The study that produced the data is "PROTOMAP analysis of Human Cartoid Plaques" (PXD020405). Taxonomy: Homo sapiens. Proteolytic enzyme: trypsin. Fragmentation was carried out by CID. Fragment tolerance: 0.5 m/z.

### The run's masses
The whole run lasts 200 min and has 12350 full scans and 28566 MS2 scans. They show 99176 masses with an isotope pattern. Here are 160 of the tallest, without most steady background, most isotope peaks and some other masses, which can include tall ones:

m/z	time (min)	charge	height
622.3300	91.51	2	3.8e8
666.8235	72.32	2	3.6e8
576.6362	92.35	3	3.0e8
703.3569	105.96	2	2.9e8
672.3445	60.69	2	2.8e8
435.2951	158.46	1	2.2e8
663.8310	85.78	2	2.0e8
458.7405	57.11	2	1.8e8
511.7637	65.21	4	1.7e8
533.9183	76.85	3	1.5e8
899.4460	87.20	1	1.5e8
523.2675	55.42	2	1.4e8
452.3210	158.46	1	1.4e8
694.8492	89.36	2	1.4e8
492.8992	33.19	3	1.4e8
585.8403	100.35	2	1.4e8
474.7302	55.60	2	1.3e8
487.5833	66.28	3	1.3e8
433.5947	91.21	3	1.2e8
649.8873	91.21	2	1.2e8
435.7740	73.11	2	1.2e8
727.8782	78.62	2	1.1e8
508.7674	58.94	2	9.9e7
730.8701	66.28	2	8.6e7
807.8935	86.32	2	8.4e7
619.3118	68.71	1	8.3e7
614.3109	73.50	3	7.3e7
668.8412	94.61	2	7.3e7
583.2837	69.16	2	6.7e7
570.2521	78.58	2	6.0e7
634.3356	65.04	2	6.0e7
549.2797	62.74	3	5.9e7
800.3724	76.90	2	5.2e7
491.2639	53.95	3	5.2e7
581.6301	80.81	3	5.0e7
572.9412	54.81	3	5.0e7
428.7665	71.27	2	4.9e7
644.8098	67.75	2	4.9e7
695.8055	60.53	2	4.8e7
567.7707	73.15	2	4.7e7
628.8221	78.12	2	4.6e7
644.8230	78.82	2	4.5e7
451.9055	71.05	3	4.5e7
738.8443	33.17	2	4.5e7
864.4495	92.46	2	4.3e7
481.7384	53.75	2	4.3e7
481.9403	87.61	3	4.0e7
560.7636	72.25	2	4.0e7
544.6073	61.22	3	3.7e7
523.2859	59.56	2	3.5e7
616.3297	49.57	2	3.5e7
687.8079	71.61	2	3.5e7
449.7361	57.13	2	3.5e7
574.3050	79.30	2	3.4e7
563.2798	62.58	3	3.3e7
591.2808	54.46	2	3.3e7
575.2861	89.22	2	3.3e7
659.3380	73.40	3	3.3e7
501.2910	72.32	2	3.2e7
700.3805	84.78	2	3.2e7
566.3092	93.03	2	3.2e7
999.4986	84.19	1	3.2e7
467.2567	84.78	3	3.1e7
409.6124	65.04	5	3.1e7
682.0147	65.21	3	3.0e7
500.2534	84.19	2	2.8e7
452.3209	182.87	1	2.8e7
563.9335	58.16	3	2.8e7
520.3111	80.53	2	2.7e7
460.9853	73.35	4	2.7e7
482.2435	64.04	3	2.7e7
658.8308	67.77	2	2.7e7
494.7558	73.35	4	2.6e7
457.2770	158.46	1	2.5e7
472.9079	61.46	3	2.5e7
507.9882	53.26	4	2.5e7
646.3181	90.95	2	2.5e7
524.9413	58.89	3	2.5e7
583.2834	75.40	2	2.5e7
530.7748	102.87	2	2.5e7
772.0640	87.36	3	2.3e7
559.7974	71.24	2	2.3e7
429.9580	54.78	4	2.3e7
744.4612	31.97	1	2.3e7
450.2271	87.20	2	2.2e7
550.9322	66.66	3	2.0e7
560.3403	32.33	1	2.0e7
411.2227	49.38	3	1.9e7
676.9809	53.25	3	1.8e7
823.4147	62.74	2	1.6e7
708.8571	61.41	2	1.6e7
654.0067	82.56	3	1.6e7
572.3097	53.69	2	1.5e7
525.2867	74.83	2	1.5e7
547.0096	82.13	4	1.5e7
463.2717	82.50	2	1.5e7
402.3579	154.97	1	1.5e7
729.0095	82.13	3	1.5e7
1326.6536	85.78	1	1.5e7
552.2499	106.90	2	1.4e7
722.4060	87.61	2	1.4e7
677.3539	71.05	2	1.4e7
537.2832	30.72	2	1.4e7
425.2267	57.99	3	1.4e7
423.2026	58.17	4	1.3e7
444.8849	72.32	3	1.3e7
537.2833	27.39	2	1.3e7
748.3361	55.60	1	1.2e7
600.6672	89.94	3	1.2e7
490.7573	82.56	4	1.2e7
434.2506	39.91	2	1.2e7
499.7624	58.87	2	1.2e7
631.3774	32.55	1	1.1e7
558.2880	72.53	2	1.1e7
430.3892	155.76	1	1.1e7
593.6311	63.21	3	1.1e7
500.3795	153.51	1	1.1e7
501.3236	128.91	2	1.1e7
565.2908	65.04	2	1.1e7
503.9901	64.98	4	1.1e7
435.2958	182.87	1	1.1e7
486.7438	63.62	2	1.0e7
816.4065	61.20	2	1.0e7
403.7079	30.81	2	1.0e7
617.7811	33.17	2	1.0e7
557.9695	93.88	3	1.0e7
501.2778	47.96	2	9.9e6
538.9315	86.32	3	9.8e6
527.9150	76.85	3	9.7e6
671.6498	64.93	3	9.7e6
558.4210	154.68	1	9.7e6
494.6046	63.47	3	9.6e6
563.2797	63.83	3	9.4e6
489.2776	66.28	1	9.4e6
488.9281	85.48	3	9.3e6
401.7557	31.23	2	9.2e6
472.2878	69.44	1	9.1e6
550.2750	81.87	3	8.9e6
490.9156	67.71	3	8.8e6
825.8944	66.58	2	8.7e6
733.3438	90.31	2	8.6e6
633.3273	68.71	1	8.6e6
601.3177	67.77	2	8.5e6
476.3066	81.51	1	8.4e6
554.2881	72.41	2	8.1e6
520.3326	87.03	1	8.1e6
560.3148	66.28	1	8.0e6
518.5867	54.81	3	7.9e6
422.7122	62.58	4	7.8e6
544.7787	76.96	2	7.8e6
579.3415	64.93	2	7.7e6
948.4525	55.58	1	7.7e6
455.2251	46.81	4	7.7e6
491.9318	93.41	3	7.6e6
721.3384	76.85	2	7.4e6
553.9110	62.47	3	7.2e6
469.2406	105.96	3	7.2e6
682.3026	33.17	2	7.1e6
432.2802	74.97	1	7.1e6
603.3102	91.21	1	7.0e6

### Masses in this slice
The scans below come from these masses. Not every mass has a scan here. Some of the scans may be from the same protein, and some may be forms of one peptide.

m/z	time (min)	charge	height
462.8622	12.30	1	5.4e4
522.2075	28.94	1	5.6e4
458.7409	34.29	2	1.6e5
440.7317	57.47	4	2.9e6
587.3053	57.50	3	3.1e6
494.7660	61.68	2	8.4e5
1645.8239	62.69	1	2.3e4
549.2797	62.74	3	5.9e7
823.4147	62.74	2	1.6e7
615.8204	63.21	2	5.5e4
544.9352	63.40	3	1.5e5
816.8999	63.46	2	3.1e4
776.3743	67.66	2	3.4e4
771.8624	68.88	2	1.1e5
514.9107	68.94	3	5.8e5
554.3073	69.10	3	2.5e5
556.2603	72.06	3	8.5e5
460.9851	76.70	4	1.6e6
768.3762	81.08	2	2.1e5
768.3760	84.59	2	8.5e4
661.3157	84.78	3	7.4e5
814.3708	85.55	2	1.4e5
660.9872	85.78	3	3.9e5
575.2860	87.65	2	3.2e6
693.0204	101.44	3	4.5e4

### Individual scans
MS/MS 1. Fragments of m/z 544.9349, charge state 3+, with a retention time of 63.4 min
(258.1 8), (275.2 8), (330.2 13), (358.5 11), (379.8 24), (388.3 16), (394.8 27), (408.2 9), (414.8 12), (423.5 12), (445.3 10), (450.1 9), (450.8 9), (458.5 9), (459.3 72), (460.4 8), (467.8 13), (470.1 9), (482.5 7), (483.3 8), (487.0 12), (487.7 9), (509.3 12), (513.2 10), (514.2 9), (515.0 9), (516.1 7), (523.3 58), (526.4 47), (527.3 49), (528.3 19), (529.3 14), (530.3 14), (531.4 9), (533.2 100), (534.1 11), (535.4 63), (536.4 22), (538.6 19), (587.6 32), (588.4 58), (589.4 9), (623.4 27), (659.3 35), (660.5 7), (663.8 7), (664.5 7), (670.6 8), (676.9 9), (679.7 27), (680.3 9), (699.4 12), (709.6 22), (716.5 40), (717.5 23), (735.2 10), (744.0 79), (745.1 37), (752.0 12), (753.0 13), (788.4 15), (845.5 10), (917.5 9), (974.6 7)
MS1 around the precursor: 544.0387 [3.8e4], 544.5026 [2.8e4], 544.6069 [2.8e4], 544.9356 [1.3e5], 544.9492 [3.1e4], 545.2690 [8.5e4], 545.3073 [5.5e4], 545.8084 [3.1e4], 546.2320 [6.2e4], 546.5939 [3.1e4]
Peaks accounted for: 275.2 (y2 +QK) | 388.3 (y3 +L) | 459.3 (y4 +A) | 588.4 (y5 +Q(+0.98)) | 716.5 (y6 +Q) | 845.5 (y7 +E) | 423.5 (y7 2+) | 974.6 (y8 +E) | 487.7 (y8 2+) | 530.3 (b4) | 659.3 (b5 +E) | 330.2 (b5 2+) | 788.4 (b6 +E) | 394.8 (b6 2+) | 917.5 (b7 +E) | 523.3 (b8 2+ +Q) | 587.6 (b9 2+ +Q(+0.98)) | 623.4 (b10 2+ +A) | 744.0 (b12 2+ +LQ) | 699.4 (y6-NH3) | 663.8 (y11-H2O 2+) | 460.4 (y4 isotope) | 589.4 (y5 isotope) | 660.5 (b5 isotope) | 717.5 (y6 isotope)
Proposed peptides:
- C(+57.02)KQLEEEQQ(+0.98)ALQK (fairly high, 95%)
Protein: Tropomyosin beta chain (TPM2, P07951)

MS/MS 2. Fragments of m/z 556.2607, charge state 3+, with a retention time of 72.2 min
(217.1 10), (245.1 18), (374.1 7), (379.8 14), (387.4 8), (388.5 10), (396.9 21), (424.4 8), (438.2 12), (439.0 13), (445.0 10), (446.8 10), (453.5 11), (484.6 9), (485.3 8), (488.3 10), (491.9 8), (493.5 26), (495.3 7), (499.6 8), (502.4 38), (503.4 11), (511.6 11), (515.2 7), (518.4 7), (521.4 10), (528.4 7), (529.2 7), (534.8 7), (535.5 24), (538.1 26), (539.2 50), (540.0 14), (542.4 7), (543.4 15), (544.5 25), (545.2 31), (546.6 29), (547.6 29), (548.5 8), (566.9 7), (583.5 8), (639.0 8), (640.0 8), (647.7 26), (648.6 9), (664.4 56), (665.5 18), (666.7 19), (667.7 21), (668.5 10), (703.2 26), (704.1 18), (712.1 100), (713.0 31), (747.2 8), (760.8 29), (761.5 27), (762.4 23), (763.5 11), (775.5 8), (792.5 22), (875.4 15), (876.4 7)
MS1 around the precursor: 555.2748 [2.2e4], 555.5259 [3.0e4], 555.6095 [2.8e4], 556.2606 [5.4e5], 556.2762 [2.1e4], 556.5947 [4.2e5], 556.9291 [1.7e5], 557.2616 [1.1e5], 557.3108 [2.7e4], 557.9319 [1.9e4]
Peaks accounted for: 388.5 (y3 +QLK) | 535.5 (y4 +M(+15.99)) | 664.4 (y5 +E) | 792.5 (y6 +Q) | 396.9 (y6 2+) | 453.5 (y7 2+ +L) | 583.5 (y9 2+ +ME) | 647.7 (y10 2+ +K) | 712.1 (y11 2+ +E) | 245.1 (b2 +DE) | 374.1 (b3 +E) | 875.4 (b7) | 566.9 (b9 2+ +QE) | 775.5 (y6-NH3) | 485.3 (b4-NH3) | 502.4 (b8 2+ or b4) | 665.5 (y5 isotope) | 876.4 (b7 isotope)
Proposed peptides:
- DEEKMELQEM(+15.99)QLK (low, 50%)
- DEEKMEIQEM(+15.99)QLK (low, 50%)
I/L variants: identical fragment masses.
Protein: Tropomyosin beta chain (TPM2, P07951) (or a close relative)

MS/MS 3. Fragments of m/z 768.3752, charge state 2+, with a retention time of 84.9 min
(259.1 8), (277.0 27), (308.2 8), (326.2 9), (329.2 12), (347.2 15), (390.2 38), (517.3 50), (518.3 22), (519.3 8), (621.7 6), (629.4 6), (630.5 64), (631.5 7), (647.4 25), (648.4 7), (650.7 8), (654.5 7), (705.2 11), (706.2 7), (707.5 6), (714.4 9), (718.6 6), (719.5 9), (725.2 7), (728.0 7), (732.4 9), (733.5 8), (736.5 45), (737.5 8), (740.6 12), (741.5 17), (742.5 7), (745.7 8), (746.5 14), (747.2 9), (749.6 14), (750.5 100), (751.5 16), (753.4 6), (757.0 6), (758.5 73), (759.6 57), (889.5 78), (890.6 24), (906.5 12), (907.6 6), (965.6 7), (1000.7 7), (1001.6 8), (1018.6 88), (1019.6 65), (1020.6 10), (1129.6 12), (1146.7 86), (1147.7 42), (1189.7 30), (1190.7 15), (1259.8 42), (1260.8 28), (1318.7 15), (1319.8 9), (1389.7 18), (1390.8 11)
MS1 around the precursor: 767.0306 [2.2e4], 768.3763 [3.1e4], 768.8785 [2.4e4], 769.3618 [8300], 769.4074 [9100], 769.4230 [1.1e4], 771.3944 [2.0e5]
Peaks accounted for: 347.2 (y3 +EAK) | 517.3 (y4 +K(+42.01)) | 630.5 (y5 +L) | 758.5 (y6 +Q) | 889.5 (y7 +M) | 1018.6 (y8 +E) | 1146.7 (y9 +Q) | 1259.8 (y10 +L) | 277.0 (b2 +M(+15.99)E) | 390.2 (b3 +L) | 518.3 (b4 +Q) | 647.4 (b5 +E) | 906.5 (b7 +MQ) | 1189.7 (b9 +LK(+42.01)) | 1318.7 (b10 +E) | 1389.7 (b11 +A) | 329.2 (y3-H2O) | 740.6 (y6-H2O) | 741.5 (y6-NH3) | 1000.7 (y8-H2O) | 1129.6 (y9-NH3) | 259.1 (b2-H2O) | 629.4 (b5-H2O) | 519.3 (b4 isotope) | 631.5 (y5 isotope) | 648.4 (b5 isotope) | 742.5 (y6-NH3 isotope) | 890.6 (y7 isotope) | 907.6 (b7 isotope) | 1147.7 (y9 isotope) | 1190.7 (b9 isotope) | 1260.8 (y10 isotope) | 1319.8 (b10 isotope) | 1390.8 (b11 isotope)
Proposed peptides:
- M(+15.99)ELQEMQLK(+42.01)EAK (low, 45%)
- M(+15.99)EIQEMQLK(+42.01)EAK (low, 45%)
I/L variants: identical fragment masses.
Protein: Tropomyosin beta chain (TPM2, P07951) (or a close relative)

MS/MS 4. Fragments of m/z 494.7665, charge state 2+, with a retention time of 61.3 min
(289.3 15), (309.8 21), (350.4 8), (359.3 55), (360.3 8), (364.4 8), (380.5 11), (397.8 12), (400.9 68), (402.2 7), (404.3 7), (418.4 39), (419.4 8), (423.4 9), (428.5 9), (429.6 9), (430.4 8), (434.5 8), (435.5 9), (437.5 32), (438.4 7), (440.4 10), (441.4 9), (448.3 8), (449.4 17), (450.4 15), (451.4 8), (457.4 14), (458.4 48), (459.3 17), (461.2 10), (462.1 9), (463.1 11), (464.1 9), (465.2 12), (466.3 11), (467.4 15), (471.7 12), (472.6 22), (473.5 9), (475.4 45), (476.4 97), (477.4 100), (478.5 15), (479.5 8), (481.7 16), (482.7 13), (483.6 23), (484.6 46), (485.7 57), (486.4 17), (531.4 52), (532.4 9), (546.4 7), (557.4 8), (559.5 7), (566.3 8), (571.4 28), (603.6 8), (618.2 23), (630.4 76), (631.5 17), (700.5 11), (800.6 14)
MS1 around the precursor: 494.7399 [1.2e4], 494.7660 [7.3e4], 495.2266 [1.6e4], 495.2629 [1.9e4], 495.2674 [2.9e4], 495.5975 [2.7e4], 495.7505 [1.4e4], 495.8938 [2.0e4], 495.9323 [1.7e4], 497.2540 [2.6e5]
Peaks accounted for: 289.3 (y2 +NR) | 418.4 (y3 +E) | 531.4 (y4 +I) | 630.4 (y5 +V) | 800.6 (y6 +K(+42.01)) | 400.9 (y6 2+) | 359.3 (b3 +GMK(+42.01)) | 458.4 (b4 +V) | 571.4 (b5 +I) | 700.5 (b6 +E) | 440.4 (b4-H2O) | 485.7 (p-H2O 2+) | 360.3 (b3 isotope) | 419.4 (y3 isotope) | 459.3 (b4 isotope) | 532.4 (y4 isotope) | 631.5 (y5 isotope)
Proposed peptides:
- GMK(+42.01)VIENR (fairly high, 90%)
Protein: Tropomyosin beta chain (TPM2, P07951) (or a close relative)

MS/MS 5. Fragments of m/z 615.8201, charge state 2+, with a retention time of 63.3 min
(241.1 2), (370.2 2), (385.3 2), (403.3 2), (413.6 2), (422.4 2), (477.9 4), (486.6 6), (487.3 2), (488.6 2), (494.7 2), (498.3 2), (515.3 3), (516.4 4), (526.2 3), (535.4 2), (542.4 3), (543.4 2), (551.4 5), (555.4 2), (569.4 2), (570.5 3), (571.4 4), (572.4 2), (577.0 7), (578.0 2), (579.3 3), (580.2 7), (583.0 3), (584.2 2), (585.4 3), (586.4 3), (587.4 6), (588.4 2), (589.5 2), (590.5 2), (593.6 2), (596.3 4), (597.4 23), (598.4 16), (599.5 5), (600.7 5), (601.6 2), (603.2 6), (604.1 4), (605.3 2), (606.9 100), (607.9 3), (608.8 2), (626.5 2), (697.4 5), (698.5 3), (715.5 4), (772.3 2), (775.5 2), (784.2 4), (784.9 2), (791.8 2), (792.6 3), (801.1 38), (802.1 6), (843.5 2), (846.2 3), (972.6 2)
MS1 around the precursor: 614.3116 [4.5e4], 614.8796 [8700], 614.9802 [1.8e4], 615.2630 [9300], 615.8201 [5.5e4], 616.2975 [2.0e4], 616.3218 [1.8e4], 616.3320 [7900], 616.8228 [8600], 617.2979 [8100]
Peaks accounted for: 403.3 (y3 +QKK) | 516.4 (y4 +L) | 587.4 (y5 +A) | 715.5 (y6 +Q) | 843.5 (y7 +Q) | 972.6 (y8 +E) | 570.5 (y5-NH3) | 241.1 (b2-H2O) | 498.3 (b4-H2O) | 697.4 (b6-H2O) | 606.9 (p-H2O 2+) | 588.4 (y5 isotope)
Proposed peptides:
- EEEQQALQKK (high, 99%)
Protein: Tropomyosin beta chain (TPM2, P07951)

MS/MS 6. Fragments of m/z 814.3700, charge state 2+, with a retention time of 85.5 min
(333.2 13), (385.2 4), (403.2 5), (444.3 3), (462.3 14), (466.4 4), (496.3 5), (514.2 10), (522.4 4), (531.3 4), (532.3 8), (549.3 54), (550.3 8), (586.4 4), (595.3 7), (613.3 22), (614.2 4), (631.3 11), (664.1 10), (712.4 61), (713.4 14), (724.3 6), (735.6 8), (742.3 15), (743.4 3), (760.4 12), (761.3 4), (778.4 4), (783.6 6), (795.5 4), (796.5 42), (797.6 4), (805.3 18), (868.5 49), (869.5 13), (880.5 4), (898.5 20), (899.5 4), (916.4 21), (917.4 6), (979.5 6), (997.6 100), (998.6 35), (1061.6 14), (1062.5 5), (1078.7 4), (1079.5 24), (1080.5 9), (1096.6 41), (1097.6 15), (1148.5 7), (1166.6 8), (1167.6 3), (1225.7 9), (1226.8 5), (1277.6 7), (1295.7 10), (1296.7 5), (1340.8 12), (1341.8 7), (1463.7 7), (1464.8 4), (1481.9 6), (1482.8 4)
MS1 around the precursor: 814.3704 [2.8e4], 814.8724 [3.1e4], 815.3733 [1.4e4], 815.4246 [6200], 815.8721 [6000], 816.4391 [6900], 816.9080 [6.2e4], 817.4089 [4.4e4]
Peaks accounted for: 333.2 (y3 +SVK) | 462.3 (y4 +E) | 549.3 (y5 +S) | 712.4 (y6 +Y) | 868.5 (y7 +K(+27.99)) | 997.6 (y8 +E) | 1096.6 (y9 +V) | 1225.7 (y10 +E) | 1340.8 (y11 +D) | 735.6 (y12 2+ +E) | 403.2 (b4) | 631.3 (b6 +EV) | 760.4 (b7 +E) | 916.4 (b8 +K(+27.99)) | 1079.5 (b9 +Y) | 1166.6 (b10 +S) | 1295.7 (b11 +E) | 444.3 (y4-H2O) | 531.3 (y5-H2O) | 979.5 (y8-H2O) | 1078.7 (y9-H2O) | 385.2 (b4-H2O) | 514.2 (b5-H2O) | 613.3 (b6-H2O) | 742.3 (b7-H2O) | 898.5 (b8-H2O) | 1061.6 (b9-H2O) | 1148.5 (b10-H2O) | 1277.6 (b11-H2O) | 1463.7 (b13-H2O) | 532.3 (b5 or y5-NH3) | 805.3 (p-H2O 2+) | 550.3 (y5 isotope) | 614.2 (b6-H2O isotope) | 713.4 (y6 isotope) | 743.4 (b7-H2O isotope) | 761.3 (b7 isotope) | 869.5 (y7 isotope) | 917.4 (b8 isotope) | 998.6 (y8 isotope) | 1080.5 (b9 isotope) | 1097.6 (y9 isotope) | 1167.6 (b10 isotope) | 1226.8 (y10 isotope) | 1296.7 (b11 isotope) | 1341.8 (y11 isotope)
Proposed peptides:
- GTEDEVEK(+27.99)YSESVK (fairly high, 90%)
Protein: Tropomyosin beta chain (TPM2, P07951)

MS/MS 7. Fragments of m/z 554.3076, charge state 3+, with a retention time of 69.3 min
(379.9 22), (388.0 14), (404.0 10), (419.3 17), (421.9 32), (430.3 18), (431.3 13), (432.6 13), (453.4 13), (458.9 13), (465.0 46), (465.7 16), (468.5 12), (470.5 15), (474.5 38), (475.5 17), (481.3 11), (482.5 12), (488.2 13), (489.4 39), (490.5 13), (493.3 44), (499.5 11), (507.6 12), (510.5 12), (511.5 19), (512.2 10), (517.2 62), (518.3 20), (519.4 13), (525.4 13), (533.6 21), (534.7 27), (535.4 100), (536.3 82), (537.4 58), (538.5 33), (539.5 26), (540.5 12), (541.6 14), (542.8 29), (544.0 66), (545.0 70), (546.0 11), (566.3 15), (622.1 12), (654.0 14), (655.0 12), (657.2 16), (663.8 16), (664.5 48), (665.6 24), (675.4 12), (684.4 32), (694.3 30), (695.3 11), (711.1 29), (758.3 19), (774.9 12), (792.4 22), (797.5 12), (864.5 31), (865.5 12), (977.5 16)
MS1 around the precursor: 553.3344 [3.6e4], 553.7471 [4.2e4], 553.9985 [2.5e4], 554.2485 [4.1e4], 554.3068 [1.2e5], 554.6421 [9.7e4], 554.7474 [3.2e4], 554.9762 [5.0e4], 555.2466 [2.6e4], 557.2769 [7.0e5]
Peaks accounted for: 419.3 (y4) | 566.3 (y5 +M(+15.99)) | 694.3 (y6 +Q) | 864.5 (y8 +GL) | 432.6 (y8 2+) | 977.5 (y9 +I) | 489.4 (y9 2+) | 684.4 (b7) | 797.5 (b8 +I) | 622.1 (b12 2+) | 695.3 (y6 isotope) | 865.5 (y8 isotope)
Proposed peptides:
- LKAGQSVIGLQM(+15.99)GTNK (high, 99%)
Protein: Calponin-3 (CNN3, Q15417)

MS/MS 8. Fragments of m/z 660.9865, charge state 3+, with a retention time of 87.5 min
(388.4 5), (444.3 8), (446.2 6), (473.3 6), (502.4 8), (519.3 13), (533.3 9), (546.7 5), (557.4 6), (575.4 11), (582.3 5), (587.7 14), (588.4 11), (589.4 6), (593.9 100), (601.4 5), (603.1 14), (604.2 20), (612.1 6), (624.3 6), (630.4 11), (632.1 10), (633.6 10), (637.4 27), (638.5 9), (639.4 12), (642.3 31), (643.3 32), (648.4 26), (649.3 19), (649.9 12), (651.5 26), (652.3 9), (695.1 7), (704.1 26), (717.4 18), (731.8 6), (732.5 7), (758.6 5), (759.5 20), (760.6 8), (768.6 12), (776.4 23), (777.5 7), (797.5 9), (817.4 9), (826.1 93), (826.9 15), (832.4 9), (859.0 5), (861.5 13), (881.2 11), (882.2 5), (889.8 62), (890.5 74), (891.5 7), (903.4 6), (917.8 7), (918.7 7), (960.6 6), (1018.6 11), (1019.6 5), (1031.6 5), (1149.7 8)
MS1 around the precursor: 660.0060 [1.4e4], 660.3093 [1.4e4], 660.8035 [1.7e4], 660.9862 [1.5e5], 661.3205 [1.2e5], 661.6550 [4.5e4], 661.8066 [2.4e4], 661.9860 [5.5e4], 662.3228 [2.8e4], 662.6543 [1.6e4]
Peaks accounted for: 388.4 (y3 +QLK) | 519.3 (y4 +M) | 648.4 (y5 +E) | 776.4 (y6 +Q) | 1018.6 (y8 +EL) | 1149.7 (y9 +M) | 639.4 (y10 2+ +K) | 704.1 (y11 2+ +E) | 768.6 (y12 2+ +E) | 826.1 (y13 2+ +D) | 889.8 (y14 2+ +K) | 593.9 (y14 3+) | 637.4 (y15 3+ +M) | 446.2 (b4) | 832.4 (b7 +EEK) | 731.8 (b12 2+) | 797.5 (b13 2+ +M) | 861.5 (b14 2+ +Q) | 473.3 (b8-H2O 2+) | 575.4 (b5 or y9 2+) | 630.4 (y5-H2O or y10-H2O 2+) | 777.5 (y6 isotope) | 1019.6 (y8 isotope)
Proposed peptides:
- AMKDEEKMELQEMQLK (low, 50%)
- AMKDEEKMEIQEMQLK (low, 50%)
I/L variants: identical fragment masses.
Protein: Tropomyosin beta chain (TPM2, P07951) (or a close relative)

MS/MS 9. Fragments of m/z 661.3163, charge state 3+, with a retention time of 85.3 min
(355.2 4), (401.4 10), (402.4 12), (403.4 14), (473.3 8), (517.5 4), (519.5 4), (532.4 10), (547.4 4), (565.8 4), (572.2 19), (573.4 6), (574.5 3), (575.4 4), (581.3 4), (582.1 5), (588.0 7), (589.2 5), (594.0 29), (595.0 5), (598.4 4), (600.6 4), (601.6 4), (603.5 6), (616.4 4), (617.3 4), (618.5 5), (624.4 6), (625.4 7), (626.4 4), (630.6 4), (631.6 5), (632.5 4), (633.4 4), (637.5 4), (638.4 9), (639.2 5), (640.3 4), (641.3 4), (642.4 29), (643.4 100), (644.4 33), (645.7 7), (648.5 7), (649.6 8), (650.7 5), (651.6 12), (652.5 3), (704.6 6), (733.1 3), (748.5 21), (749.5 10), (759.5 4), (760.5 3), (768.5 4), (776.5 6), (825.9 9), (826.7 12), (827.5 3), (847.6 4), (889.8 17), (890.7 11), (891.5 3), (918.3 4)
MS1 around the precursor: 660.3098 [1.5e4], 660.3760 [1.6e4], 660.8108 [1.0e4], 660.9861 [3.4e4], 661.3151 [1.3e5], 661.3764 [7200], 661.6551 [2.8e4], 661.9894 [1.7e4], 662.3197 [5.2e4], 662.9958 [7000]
Peaks accounted for: 519.5 (y4) | 648.5 (y5 +E) | 776.5 (y6 +Q) | 825.9 (y13 2+) | 594.0 (y14 3+ +K) | 532.4 (b13 3+) | 889.8 (y7 or y14 2+)
Proposed peptides:
- AMKDEEKMELQEMQLK with an M+1 precursor (low, 60%)
Protein: Tropomyosin beta chain (TPM2, P07951) (or a close relative), if the peptide is right

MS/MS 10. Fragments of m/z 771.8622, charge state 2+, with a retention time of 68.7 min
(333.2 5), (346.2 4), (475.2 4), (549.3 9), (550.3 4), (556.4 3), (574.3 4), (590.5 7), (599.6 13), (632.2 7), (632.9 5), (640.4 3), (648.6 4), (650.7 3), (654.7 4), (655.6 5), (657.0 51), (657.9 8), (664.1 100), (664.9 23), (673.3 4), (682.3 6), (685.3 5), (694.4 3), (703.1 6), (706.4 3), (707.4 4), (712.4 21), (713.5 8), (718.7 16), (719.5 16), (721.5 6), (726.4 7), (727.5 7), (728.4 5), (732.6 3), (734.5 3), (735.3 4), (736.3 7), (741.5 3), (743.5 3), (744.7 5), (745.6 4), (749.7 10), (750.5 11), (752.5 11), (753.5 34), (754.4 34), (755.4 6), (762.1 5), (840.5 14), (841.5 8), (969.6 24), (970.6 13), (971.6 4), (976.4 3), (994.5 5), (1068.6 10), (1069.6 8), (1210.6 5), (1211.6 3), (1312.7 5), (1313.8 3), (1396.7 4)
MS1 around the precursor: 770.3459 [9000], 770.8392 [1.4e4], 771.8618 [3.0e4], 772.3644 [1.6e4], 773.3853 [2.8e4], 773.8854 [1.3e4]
Relative to scan 6, this peptide measures about 85.02 Da lighter. Shared peaks include scan 6's y3, y5 and y6. Moved by the same mass: that scan's b9 to 994.5 (b8 here), b11 to 1210.6 (b10 here).
Peaks accounted for: 333.2 (y3 +SVK) | 549.3 (y5 +SE) | 712.4 (y6 +Y) | 840.5 (y7 +K) | 969.6 (y8 +E) | 1068.6 (y9 +V) | 599.6 (y10 2+ +E) | 1312.7 (y11 +D) | 657.0 (y11 2+) | 721.5 (y12 2+ +E) | 346.2 (b3 +TED) | 475.2 (b4 +E) | 574.3 (b5 +V) | 994.5 (b8 +EKY) | 1210.6 (b10 +SE) | 1396.7 (b12 +SV) | 694.4 (y6-H2O) | 556.4 (b5-H2O) | 685.3 (b6-H2O) | 976.4 (b8-H2O) | 550.3 (y5 isotope) | 713.5 (y6 isotope) | 841.5 (y7 isotope) | 970.6 (y8 isotope) | 1069.6 (y9 isotope) | 1211.6 (b10 isotope) | 1313.8 (y11 isotope)
Proposed peptides:
- TEDEVEKYSESVK (high, 99%)
Protein: Tropomyosin beta chain (TPM2, P07951)

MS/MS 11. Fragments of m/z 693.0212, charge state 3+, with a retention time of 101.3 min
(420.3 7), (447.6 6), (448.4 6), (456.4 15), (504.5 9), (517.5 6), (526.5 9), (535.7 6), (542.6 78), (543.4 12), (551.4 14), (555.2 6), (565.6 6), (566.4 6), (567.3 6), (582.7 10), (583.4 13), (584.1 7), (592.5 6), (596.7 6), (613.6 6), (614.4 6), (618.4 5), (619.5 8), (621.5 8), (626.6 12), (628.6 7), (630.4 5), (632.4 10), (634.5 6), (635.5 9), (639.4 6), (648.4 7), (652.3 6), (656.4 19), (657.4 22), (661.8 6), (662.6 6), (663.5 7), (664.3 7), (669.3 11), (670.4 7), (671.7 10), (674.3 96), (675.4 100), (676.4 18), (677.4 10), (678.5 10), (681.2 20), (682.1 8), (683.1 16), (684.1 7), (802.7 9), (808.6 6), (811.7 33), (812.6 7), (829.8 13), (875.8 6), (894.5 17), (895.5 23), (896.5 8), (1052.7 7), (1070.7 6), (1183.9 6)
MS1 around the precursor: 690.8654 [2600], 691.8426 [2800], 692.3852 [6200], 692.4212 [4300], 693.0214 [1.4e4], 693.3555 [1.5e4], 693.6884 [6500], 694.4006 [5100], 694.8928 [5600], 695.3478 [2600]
Peaks accounted for: 566.4 (y5) | 894.5 (y8 +SLQ) | 504.5 (y9 2+ +I) | 811.7 (y15 2+) | 456.4 (b4) | 652.3 (b6 +PV) | 1070.7 (b10) | 535.7 (b10 2+) | 592.5 (b11 2+ +I) | 829.8 (b15 2+) | 634.5 (b6-H2O) | 583.4 (b11-H2O 2+)
Proposed peptides:
- LTLQPVDN(+0.98)STISLQM(+15.99)GTNK (low, 60%)
- LTLQPVDNSTISLQM(+15.99)GTN(+0.98)K (very low, 15%)
The fragments leave the site open.
Protein: Calponin-3 (CNN3, Q15417), if the peptide is right

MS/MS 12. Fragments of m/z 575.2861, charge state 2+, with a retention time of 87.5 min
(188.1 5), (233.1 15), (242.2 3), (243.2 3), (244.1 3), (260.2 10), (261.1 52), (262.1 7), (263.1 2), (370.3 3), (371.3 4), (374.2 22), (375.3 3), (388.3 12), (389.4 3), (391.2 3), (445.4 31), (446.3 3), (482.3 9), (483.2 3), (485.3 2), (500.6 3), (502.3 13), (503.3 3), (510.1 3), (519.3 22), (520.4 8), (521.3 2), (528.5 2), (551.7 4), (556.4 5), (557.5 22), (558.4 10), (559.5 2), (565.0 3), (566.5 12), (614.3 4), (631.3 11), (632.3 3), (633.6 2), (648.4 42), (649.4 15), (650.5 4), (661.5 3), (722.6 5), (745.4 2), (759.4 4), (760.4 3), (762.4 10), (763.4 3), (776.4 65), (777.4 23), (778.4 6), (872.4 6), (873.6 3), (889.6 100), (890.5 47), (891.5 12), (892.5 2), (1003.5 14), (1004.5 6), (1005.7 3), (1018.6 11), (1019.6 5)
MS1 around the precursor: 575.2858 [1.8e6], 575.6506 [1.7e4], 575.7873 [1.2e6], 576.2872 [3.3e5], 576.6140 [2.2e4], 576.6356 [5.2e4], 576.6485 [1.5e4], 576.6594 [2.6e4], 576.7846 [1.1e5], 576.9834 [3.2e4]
Peaks accounted for: 260.2 (y2 +LK) | 388.3 (y3 +Q) | 519.3 (y4 +M) | 648.4 (y5 +E) | 776.4 (y6 +Q) | 889.6 (y7 +L) | 445.4 (y7 2+) | 1018.6 (y8 +E) | 261.1 (b2 +ME) | 374.2 (b3 +L) | 502.3 (b4 +Q) | 631.3 (b5 +E) | 762.4 (b6 +M) | 1003.5 (b8 +QL) | 242.2 (y2-H2O) | 370.3 (y3-H2O) | 371.3 (y3-NH3) | 759.4 (y6-NH3) | 243.2 (b2-H2O) | 485.3 (b4-NH3) | 614.3 (b5-NH3) | 745.4 (b6-NH3) | 233.1 (a2) | 566.5 (p-H2O 2+) | 375.3 (b3 isotope) | 389.4 (y3 isotope) | 503.3 (b4 isotope) | 520.4 (y4 isotope) | 632.3 (b5 isotope) | 649.4 (y5 isotope) | 763.4 (b6 isotope) | 777.4 (y6 isotope) | 1004.5 (b8 isotope) | 1019.6 (y8 isotope)
Proposed peptides:
- MELQEMQLK (low, 50%)
- MEIQEMQLK (low, 50%)
I/L variants: identical fragment masses.
Protein: Tropomyosin beta chain (TPM2, P07951) (or a close relative)

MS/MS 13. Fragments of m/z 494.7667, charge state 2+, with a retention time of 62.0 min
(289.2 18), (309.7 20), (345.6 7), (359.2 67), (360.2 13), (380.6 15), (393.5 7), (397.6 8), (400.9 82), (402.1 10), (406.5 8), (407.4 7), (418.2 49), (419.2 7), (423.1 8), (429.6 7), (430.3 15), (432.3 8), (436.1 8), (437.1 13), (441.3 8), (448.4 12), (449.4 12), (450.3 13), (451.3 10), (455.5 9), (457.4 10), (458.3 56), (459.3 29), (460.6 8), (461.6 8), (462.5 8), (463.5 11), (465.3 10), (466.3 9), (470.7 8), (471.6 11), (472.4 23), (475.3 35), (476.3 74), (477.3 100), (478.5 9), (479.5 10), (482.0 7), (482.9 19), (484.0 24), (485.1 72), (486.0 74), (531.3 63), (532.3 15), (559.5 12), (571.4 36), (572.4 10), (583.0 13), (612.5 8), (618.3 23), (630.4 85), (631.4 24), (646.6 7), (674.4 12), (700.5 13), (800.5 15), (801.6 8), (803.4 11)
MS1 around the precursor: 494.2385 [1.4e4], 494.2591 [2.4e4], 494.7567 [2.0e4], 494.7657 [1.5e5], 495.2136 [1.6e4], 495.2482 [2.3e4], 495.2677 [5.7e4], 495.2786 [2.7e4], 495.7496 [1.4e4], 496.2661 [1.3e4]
The same precursor as scan 4. Recurring here: scan 4's b5, b6, y2, y3, y4, y5, y6 and y6 2+.
Peaks accounted for: 289.2 (y2 +NR) | 418.2 (y3 +E) | 531.3 (y4 +I) | 630.4 (y5 +V) | 800.5 (y6 +K(+42.01)) | 400.9 (y6 2+) | 359.2 (b3 +GMK(+42.01)) | 458.3 (b4 +V) | 571.4 (b5 +I) | 700.5 (b6 +E) | 441.3 (b4-NH3) | 486.0 (p-H2O 2+) | 360.2 (b3 isotope) | 419.2 (y3 isotope) | 532.3 (y4 isotope) | 572.4 (b5 isotope) | 631.4 (y5 isotope) | 801.6 (y6 isotope)
Proposed peptides:
- GMK(+42.01)VIENR (fairly high, 90%)
Protein: Tropomyosin beta chain (TPM2, P07951) (or a close relative)

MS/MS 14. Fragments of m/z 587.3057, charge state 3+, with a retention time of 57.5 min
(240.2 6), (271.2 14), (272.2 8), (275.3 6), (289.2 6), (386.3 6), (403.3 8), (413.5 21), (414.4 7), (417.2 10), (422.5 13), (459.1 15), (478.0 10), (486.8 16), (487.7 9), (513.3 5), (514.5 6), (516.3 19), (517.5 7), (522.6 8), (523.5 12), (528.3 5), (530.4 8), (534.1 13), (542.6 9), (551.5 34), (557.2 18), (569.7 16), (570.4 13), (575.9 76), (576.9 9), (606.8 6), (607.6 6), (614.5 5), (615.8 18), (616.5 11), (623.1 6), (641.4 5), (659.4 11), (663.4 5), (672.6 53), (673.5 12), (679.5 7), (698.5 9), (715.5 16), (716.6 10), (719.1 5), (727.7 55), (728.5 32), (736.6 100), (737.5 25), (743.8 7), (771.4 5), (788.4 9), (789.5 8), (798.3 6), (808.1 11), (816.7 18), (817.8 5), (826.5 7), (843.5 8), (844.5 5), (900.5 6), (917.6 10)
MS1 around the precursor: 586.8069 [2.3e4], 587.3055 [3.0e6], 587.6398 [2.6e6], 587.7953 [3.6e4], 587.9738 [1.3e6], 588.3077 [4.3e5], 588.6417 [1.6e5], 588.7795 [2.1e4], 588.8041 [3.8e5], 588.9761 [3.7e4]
Against scan 5, the neutral mass is about 529.27 Da heavier. Shared peaks include scan 5's y3, y4, y6 and y7.
Peaks accounted for: 275.3 (y2 +KK) | 403.3 (y3 +Q) | 516.3 (y4 +L) | 715.5 (y6 +QA) | 843.5 (y7 +Q) | 422.5 (y7 2+) | 486.8 (y8 2+ +E) | 551.5 (y9 2+ +E) | 615.8 (y10 2+ +E) | 672.6 (y11 2+ +L) | 736.6 (y12 2+ +Q) | 534.1 (y13 3+ +K) | 289.2 (b2 +C(+57.02)K) | 417.2 (b3 +Q) | 530.4 (b4 +L) | 659.4 (b5 +E) | 788.4 (b6 +E) | 917.6 (b7 +E) | 523.5 (b8 2+ +Q) | 623.1 (b10 2+ +QA) | 679.5 (b11 2+ +L) | 570.4 (y5-NH3) | 698.5 (y6-NH3) | 478.0 (y8-H2O 2+) | 271.2 (b2-H2O) | 513.3 (b4-NH3) | 641.4 (b5-H2O) | 771.4 (b6-NH3) | 900.5 (b7-NH3) | 517.5 (y4 isotope) | 716.6 (y6 isotope) | 844.5 (y7 isotope)
Proposed peptides:
- C(+57.02)KQLEEEQQALQKK (high, 99%)
Protein: Tropomyosin beta chain (TPM2, P07951)

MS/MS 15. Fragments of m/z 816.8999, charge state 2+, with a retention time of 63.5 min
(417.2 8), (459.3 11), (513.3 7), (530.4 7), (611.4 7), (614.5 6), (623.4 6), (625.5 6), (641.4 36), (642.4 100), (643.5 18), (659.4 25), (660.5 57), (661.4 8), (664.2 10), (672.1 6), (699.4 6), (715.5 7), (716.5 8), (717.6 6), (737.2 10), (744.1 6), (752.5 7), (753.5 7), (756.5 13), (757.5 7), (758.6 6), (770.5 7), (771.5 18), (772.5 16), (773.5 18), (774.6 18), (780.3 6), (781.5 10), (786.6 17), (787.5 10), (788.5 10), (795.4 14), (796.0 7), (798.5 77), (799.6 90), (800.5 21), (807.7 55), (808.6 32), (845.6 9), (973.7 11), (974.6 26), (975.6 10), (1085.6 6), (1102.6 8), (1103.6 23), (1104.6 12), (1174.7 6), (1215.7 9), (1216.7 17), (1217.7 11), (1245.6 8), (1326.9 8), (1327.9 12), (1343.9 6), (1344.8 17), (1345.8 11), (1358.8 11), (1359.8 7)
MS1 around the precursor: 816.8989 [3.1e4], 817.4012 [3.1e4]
The same neutral mass as scan 1, at another charge and at about the same time. The peaks in common include scan 1's b4, b5, b6, b10 2+, y4, y6, y7 and y8.
Peaks accounted for: 459.3 (y4) | 716.5 (y6 +QQ(+0.98)) | 845.6 (y7 +E) | 974.6 (y8 +E) | 1103.6 (y9 +E) | 1216.7 (y10 +L) | 1344.8 (y11 +Q) | 737.2 (y12 2+ +K) | 417.2 (b3 +C(+57.02)KQ) | 530.4 (b4 +L) | 659.4 (b5 +E) | 788.5 (b6 +E) | 1174.7 (b9 +EQQ(+0.98)) | 1245.6 (b10 +A) | 623.4 (b10 2+) | 1358.8 (b11 +L) | 699.4 (y6-NH3) | 1085.6 (y9-H2O) | 1326.9 (y11-H2O) | 513.3 (b4-NH3) | 641.4 (b5-H2O) | 642.4 (b5-NH3) | 770.5 (b6-H2O) | 771.5 (b6-NH3) | 807.7 (p-H2O 2+) | 643.5 (b5-NH3 isotope) | 975.6 (y8 isotope) | 1104.6 (y9 isotope) | 1217.7 (y10 isotope) | 1345.8 (y11 isotope) | 1359.8 (b11 isotope)
Proposed peptides:
- C(+57.02)KQLEEEQQ(+0.98)ALQK (medium, 65%)
- C(+57.02)KQLEEEQ(+0.98)QALQK (very low, 35%)
The fragments leave the site open.
Protein: Tropomyosin beta chain (TPM2, P07951)

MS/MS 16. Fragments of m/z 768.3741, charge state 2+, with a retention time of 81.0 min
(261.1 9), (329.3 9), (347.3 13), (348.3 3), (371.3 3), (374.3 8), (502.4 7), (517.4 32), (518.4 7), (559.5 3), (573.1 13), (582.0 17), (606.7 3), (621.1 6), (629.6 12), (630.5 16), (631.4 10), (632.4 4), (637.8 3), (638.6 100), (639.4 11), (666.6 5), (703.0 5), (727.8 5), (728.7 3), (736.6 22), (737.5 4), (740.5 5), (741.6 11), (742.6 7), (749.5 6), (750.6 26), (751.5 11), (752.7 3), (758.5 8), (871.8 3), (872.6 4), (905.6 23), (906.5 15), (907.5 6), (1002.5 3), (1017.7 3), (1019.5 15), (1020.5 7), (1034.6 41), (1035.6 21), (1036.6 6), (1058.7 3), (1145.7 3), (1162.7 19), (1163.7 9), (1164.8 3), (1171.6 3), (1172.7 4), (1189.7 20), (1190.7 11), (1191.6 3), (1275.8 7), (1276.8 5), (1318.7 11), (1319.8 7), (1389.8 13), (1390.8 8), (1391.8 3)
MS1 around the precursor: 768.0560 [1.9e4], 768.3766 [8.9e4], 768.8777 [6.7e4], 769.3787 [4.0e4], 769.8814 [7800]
Peaks accounted for: 347.3 (y3 +EAK) | 517.4 (y4 +K(+42.01)) | 630.5 (y5 +L) | 758.5 (y6 +Q) | 905.6 (y7 +M(+15.99)) | 1034.6 (y8 +E) | 1162.7 (y9 +Q) | 582.0 (y9 2+) | 1275.8 (y10 +L) | 638.6 (y10 2+) | 703.0 (y11 2+ +E) | 261.1 (b2 +ME) | 374.3 (b3 +L) | 502.4 (b4 +Q) | 1019.5 (b8) | 1189.7 (b9 +K(+42.01)) | 1318.7 (b10 +E) | 1389.8 (b11 +A) | 329.3 (y3-H2O) | 740.5 (y6-H2O) | 1145.7 (y9-NH3) | 573.1 (y9-H2O 2+) | 629.6 (y10-H2O 2+) | 1002.5 (b8-NH3) | 1171.6 (b9-H2O) | 1172.7 (b9-NH3) | 518.4 (y4 isotope) | 1020.5 (b8 isotope) | 1035.6 (y8 isotope) | 1163.7 (y9 isotope) | 1190.7 (b9 isotope) | 1276.8 (y10 isotope) | 1319.8 (b10 isotope) | 1390.8 (b11 isotope)
Proposed peptides:
- MELQEM(+15.99)QLK(+42.01)EAK (low, 45%)
- MEIQEM(+15.99)QLK(+42.01)EAK (low, 45%)
I/L variants: identical fragment masses.
Protein: Tropomyosin beta chain (TPM2, P07951) (or a close relative)

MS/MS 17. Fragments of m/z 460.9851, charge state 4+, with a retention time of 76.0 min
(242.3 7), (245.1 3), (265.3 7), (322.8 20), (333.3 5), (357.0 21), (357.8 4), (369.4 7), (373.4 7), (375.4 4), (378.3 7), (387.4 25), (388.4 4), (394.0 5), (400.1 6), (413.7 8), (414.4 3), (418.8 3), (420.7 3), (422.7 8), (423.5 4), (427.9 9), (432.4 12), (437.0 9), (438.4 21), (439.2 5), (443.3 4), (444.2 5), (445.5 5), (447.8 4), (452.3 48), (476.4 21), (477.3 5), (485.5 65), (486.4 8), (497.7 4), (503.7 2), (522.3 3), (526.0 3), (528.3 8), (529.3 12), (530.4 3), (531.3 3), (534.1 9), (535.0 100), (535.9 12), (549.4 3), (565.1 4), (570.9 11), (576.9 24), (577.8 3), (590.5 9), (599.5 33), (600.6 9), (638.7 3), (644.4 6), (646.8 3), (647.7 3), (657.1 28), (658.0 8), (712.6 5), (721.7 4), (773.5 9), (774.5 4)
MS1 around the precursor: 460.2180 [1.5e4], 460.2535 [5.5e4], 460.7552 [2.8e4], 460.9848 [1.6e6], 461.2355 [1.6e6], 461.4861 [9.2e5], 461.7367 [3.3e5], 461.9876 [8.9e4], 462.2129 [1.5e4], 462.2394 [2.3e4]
Against scan 10, the neutral mass is about 298.20 Da heavier. Recurring here: that scan's y3, y5, y10 2+ and y11 2+. Shifted by that mass: that scan's b3 to 644.4 (b6 here), b4 to 773.5 (b7 here).
Peaks accounted for: 333.3 (y3 +SVK) | 549.4 (y5 +SE) | 485.5 (y8 2+ +EKY) | 535.0 (y9 2+ +V) | 599.5 (y10 2+ +E) | 657.1 (y11 2+ +D) | 438.4 (y11 3+) | 534.1 (y14 3+ +GTE) | 576.9 (y15 3+ +K) | 242.3 (b2 +LK) | 529.3 (b5 +GTE) | 644.4 (b6 +D) | 322.8 (b6 2+) | 773.5 (b7 +E) | 387.4 (b7 2+) | 437.0 (b8 2+ +V) | 531.3 (y5-H2O) | 476.4 (y8-H2O 2+) | 590.5 (y10-H2O 2+) | 427.9 (b8-H2O 2+) | 357.0 (y6 2+ or y9 3+) | 530.4 (b5 isotope) | 774.5 (b7 isotope)
Proposed peptides:
- LKGTEDEVEKYSESVK (high, 99%)
Protein: Tropomyosin beta chain (TPM2, P07951)

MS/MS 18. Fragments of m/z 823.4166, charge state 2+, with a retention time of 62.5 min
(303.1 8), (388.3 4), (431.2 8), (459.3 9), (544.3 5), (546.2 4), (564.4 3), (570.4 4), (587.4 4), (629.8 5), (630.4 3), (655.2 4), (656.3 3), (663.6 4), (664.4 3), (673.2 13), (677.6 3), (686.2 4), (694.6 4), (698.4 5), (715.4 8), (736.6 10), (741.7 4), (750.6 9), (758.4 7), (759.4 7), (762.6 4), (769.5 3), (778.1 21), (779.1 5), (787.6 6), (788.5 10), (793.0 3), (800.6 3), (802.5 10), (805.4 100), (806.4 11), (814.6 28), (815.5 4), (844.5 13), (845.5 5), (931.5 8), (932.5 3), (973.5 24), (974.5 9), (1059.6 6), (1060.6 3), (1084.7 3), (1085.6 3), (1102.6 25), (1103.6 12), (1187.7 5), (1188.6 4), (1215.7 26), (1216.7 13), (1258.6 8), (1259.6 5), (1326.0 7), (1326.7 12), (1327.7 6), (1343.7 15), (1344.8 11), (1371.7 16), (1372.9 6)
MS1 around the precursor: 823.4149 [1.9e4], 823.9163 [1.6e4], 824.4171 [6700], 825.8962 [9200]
Compared with scan 1, the neutral mass is about 13.04 Da heavier. Shared peaks include scan 1's y3 and y4. Shifted by that mass, divided by the ion's charge: scan 1's b12 2+ to 750.6.
Peaks accounted for: 388.3 (y3 +LQK) | 459.3 (y4 +A) | 587.4 (y5 +Q) | 715.4 (y6 +Q) | 844.5 (y7 +E) | 973.5 (y8 +E) | 1102.6 (y9 +E) | 1215.7 (y10 +L) | 1343.7 (y11 +Q) | 736.6 (y12 2+ +K) | 303.1 (b2 +C(+71.04)K) | 431.2 (b3 +Q) | 544.3 (b4 +L) | 673.2 (b5 +E) | 802.5 (b6 +E) | 931.5 (b7 +E) | 1059.6 (b8 +Q) | 1187.7 (b9 +Q) | 1258.6 (b10 +A) | 1371.7 (b11 +L) | 750.6 (b12 2+ +Q) | 570.4 (y5-NH3) | 698.4 (y6-NH3) | 1326.7 (y11-NH3) | 814.6 (p-H2O 2+) | 845.5 (y7 isotope) | 932.5 (b7 isotope) | 974.5 (y8 isotope) | 1060.6 (b8 isotope) | 1103.6 (y9 isotope) | 1188.6 (b9 isotope) | 1216.7 (y10 isotope) | 1259.6 (b10 isotope) | 1327.7 (y11-NH3 isotope) | 1344.8 (y11 isotope) | 1372.9 (b11 isotope)
Proposed peptides:
- C(+71.04)KQLEEEQQALQK (fairly high, 85%)
Protein: Tropomyosin beta chain (TPM2, P07951)

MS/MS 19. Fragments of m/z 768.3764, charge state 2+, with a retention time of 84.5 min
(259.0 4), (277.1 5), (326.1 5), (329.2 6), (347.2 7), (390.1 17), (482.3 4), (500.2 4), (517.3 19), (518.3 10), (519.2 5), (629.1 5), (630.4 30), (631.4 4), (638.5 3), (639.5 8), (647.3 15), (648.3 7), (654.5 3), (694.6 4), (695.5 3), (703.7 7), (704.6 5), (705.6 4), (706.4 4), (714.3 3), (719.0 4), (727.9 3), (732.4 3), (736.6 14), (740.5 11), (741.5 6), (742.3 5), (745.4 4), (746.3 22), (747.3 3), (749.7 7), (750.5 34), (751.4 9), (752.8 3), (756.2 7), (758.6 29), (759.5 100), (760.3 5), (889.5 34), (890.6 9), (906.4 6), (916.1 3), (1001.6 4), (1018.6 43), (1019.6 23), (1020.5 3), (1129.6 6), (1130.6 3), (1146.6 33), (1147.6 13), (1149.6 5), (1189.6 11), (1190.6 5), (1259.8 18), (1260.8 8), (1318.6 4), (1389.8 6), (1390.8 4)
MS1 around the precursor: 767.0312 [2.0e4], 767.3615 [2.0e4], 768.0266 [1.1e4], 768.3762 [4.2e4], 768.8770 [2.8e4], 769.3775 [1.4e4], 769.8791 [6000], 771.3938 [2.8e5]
Peaks accounted for: 347.2 (y3 +EAK) | 517.3 (y4 +K(+42.01)) | 630.4 (y5 +L) | 758.6 (y6 +Q) | 889.5 (y7 +M) | 1018.6 (y8 +E) | 1146.6 (y9 +Q) | 1259.8 (y10 +L) | 277.1 (b2 +M(+15.99)E) | 390.1 (b3 +L) | 518.3 (b4 +Q) | 647.3 (b5 +E) | 906.4 (b7 +MQ) | 1189.6 (b9 +LK(+42.01)) | 1318.6 (b10 +E) | 329.2 (y3-H2O) | 740.5 (y6-H2O) | 1129.6 (y9-NH3) | 259.0 (b2-H2O) | 759.5 (p-H2O 2+) | 519.2 (b4 isotope) | 631.4 (y5 isotope) | 648.3 (b5 isotope) | 890.6 (y7 isotope) | 1130.6 (y9-NH3 isotope) | 1147.6 (y9 isotope) | 1190.6 (b9 isotope) | 1260.8 (y10 isotope)
Proposed peptides:
- M(+15.99)ELQEMQLK(+42.01)EAK (low, 45%)
- M(+15.99)EIQEMQLK(+42.01)EAK (low, 45%)
I/L variants: identical fragment masses.
Protein: Tropomyosin beta chain (TPM2, P07951) (or a close relative)

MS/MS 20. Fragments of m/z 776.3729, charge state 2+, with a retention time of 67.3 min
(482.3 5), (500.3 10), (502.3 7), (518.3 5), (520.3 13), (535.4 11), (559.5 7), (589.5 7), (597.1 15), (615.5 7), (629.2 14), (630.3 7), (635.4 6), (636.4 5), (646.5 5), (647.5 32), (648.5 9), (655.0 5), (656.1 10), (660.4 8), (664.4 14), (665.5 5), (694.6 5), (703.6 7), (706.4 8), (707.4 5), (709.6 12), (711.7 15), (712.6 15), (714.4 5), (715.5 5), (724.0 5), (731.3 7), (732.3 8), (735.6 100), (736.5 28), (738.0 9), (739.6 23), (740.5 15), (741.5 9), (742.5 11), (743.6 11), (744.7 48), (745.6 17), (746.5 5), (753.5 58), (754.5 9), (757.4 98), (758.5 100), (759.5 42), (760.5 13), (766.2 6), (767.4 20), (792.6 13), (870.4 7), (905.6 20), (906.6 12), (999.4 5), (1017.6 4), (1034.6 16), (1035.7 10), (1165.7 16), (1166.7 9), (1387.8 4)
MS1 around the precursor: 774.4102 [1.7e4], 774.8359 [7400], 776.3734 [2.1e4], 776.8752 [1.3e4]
Peaks accounted for: 535.4 (y4) | 664.4 (y5 +E) | 792.6 (y6 +Q) | 905.6 (y7 +L) | 1034.6 (y8 +E) | 1165.7 (y9 +M) | 760.5 (b6) | 646.5 (y5-H2O) | 500.3 (b4-H2O) | 742.5 (b6-H2O) | 870.4 (b7-H2O) | 1387.8 (b11-H2O) | 647.5 (y10 2+ or b5) | 767.4 (p-H2O 2+) | 665.5 (y5 isotope) | 906.6 (y7 isotope) | 1035.7 (y8 isotope) | 1166.7 (y9 isotope)
Proposed peptides:
- EEKMELQEM(+15.99)QLK (low, 50%)
- EEKMEIQEM(+15.99)QLK (low, 50%)
I/L variants: identical fragment masses.
Protein: Tropomyosin beta chain (TPM2, P07951) (or a close relative)

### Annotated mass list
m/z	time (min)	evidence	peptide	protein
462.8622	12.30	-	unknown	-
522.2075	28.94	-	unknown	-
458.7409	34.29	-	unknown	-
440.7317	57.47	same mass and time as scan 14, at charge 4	C(+57.02)KQLEEEQQALQKK	TPM2
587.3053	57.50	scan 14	C(+57.02)KQLEEEQQALQKK	TPM2
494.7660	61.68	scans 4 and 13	GMK(+42.01)VIENR	TPM2 (or a close relative)
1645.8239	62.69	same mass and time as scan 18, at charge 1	C(+71.04)KQLEEEQQALQK	TPM2
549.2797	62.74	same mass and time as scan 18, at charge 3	C(+71.04)KQLEEEQQALQK	TPM2
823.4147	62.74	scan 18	C(+71.04)KQLEEEQQALQK	TPM2
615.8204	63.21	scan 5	EEEQQALQKK	TPM2
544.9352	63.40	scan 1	C(+57.02)KQLEEEQQ(+0.98)ALQK	TPM2
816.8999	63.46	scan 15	C(+57.02)KQLEEEQQ(+0.98)ALQK (site uncertain)	TPM2
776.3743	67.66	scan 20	EEKMELQEM(+15.99)QLK (I or L uncertain)	TPM2 (or a close relative)
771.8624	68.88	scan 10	TEDEVEKYSESVK	TPM2
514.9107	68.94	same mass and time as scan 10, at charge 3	TEDEVEKYSESVK	TPM2
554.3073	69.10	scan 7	LKAGQSVIGLQM(+15.99)GTNK	CNN3
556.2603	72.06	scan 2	DEEKMELQEM(+15.99)QLK (I or L uncertain)	TPM2 (or a close relative)
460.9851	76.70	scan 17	LKGTEDEVEKYSESVK	TPM2
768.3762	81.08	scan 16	MELQEM(+15.99)QLK(+42.01)EAK (I or L uncertain)	TPM2 (or a close relative)
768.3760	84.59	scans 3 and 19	M(+15.99)ELQEMQLK(+42.01)EAK (I or L uncertain)	TPM2 (or a close relative)
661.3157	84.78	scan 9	AMKDEEKMELQEMQLK with an M+1 precursor (uncertain)	TPM2 (or a close relative), if the peptide is right
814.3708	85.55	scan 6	GTEDEVEK(+27.99)YSESVK	TPM2
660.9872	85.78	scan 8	AMKDEEKMELQEMQLK (I or L uncertain)	TPM2 (or a close relative)
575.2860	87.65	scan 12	MELQEMQLK (I or L uncertain)	TPM2 (or a close relative)
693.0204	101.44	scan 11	LTLQPVDN(+0.98)STISLQM(+15.99)GTNK (uncertain)	CNN3, if the peptide is right

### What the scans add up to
- Scans 1, 2, 3, 4, 5, 6, 8, 10, 12, 13, 14, 15, 16, 17, 18, 19 and 20: 12 peptides of Tropomyosin beta chain (TPM2, P07951). These scans cover residues 36-65 and 126-152 of its 284 residues. 6 of the peptides could also come from a close relative. Scan 9 may belong here too.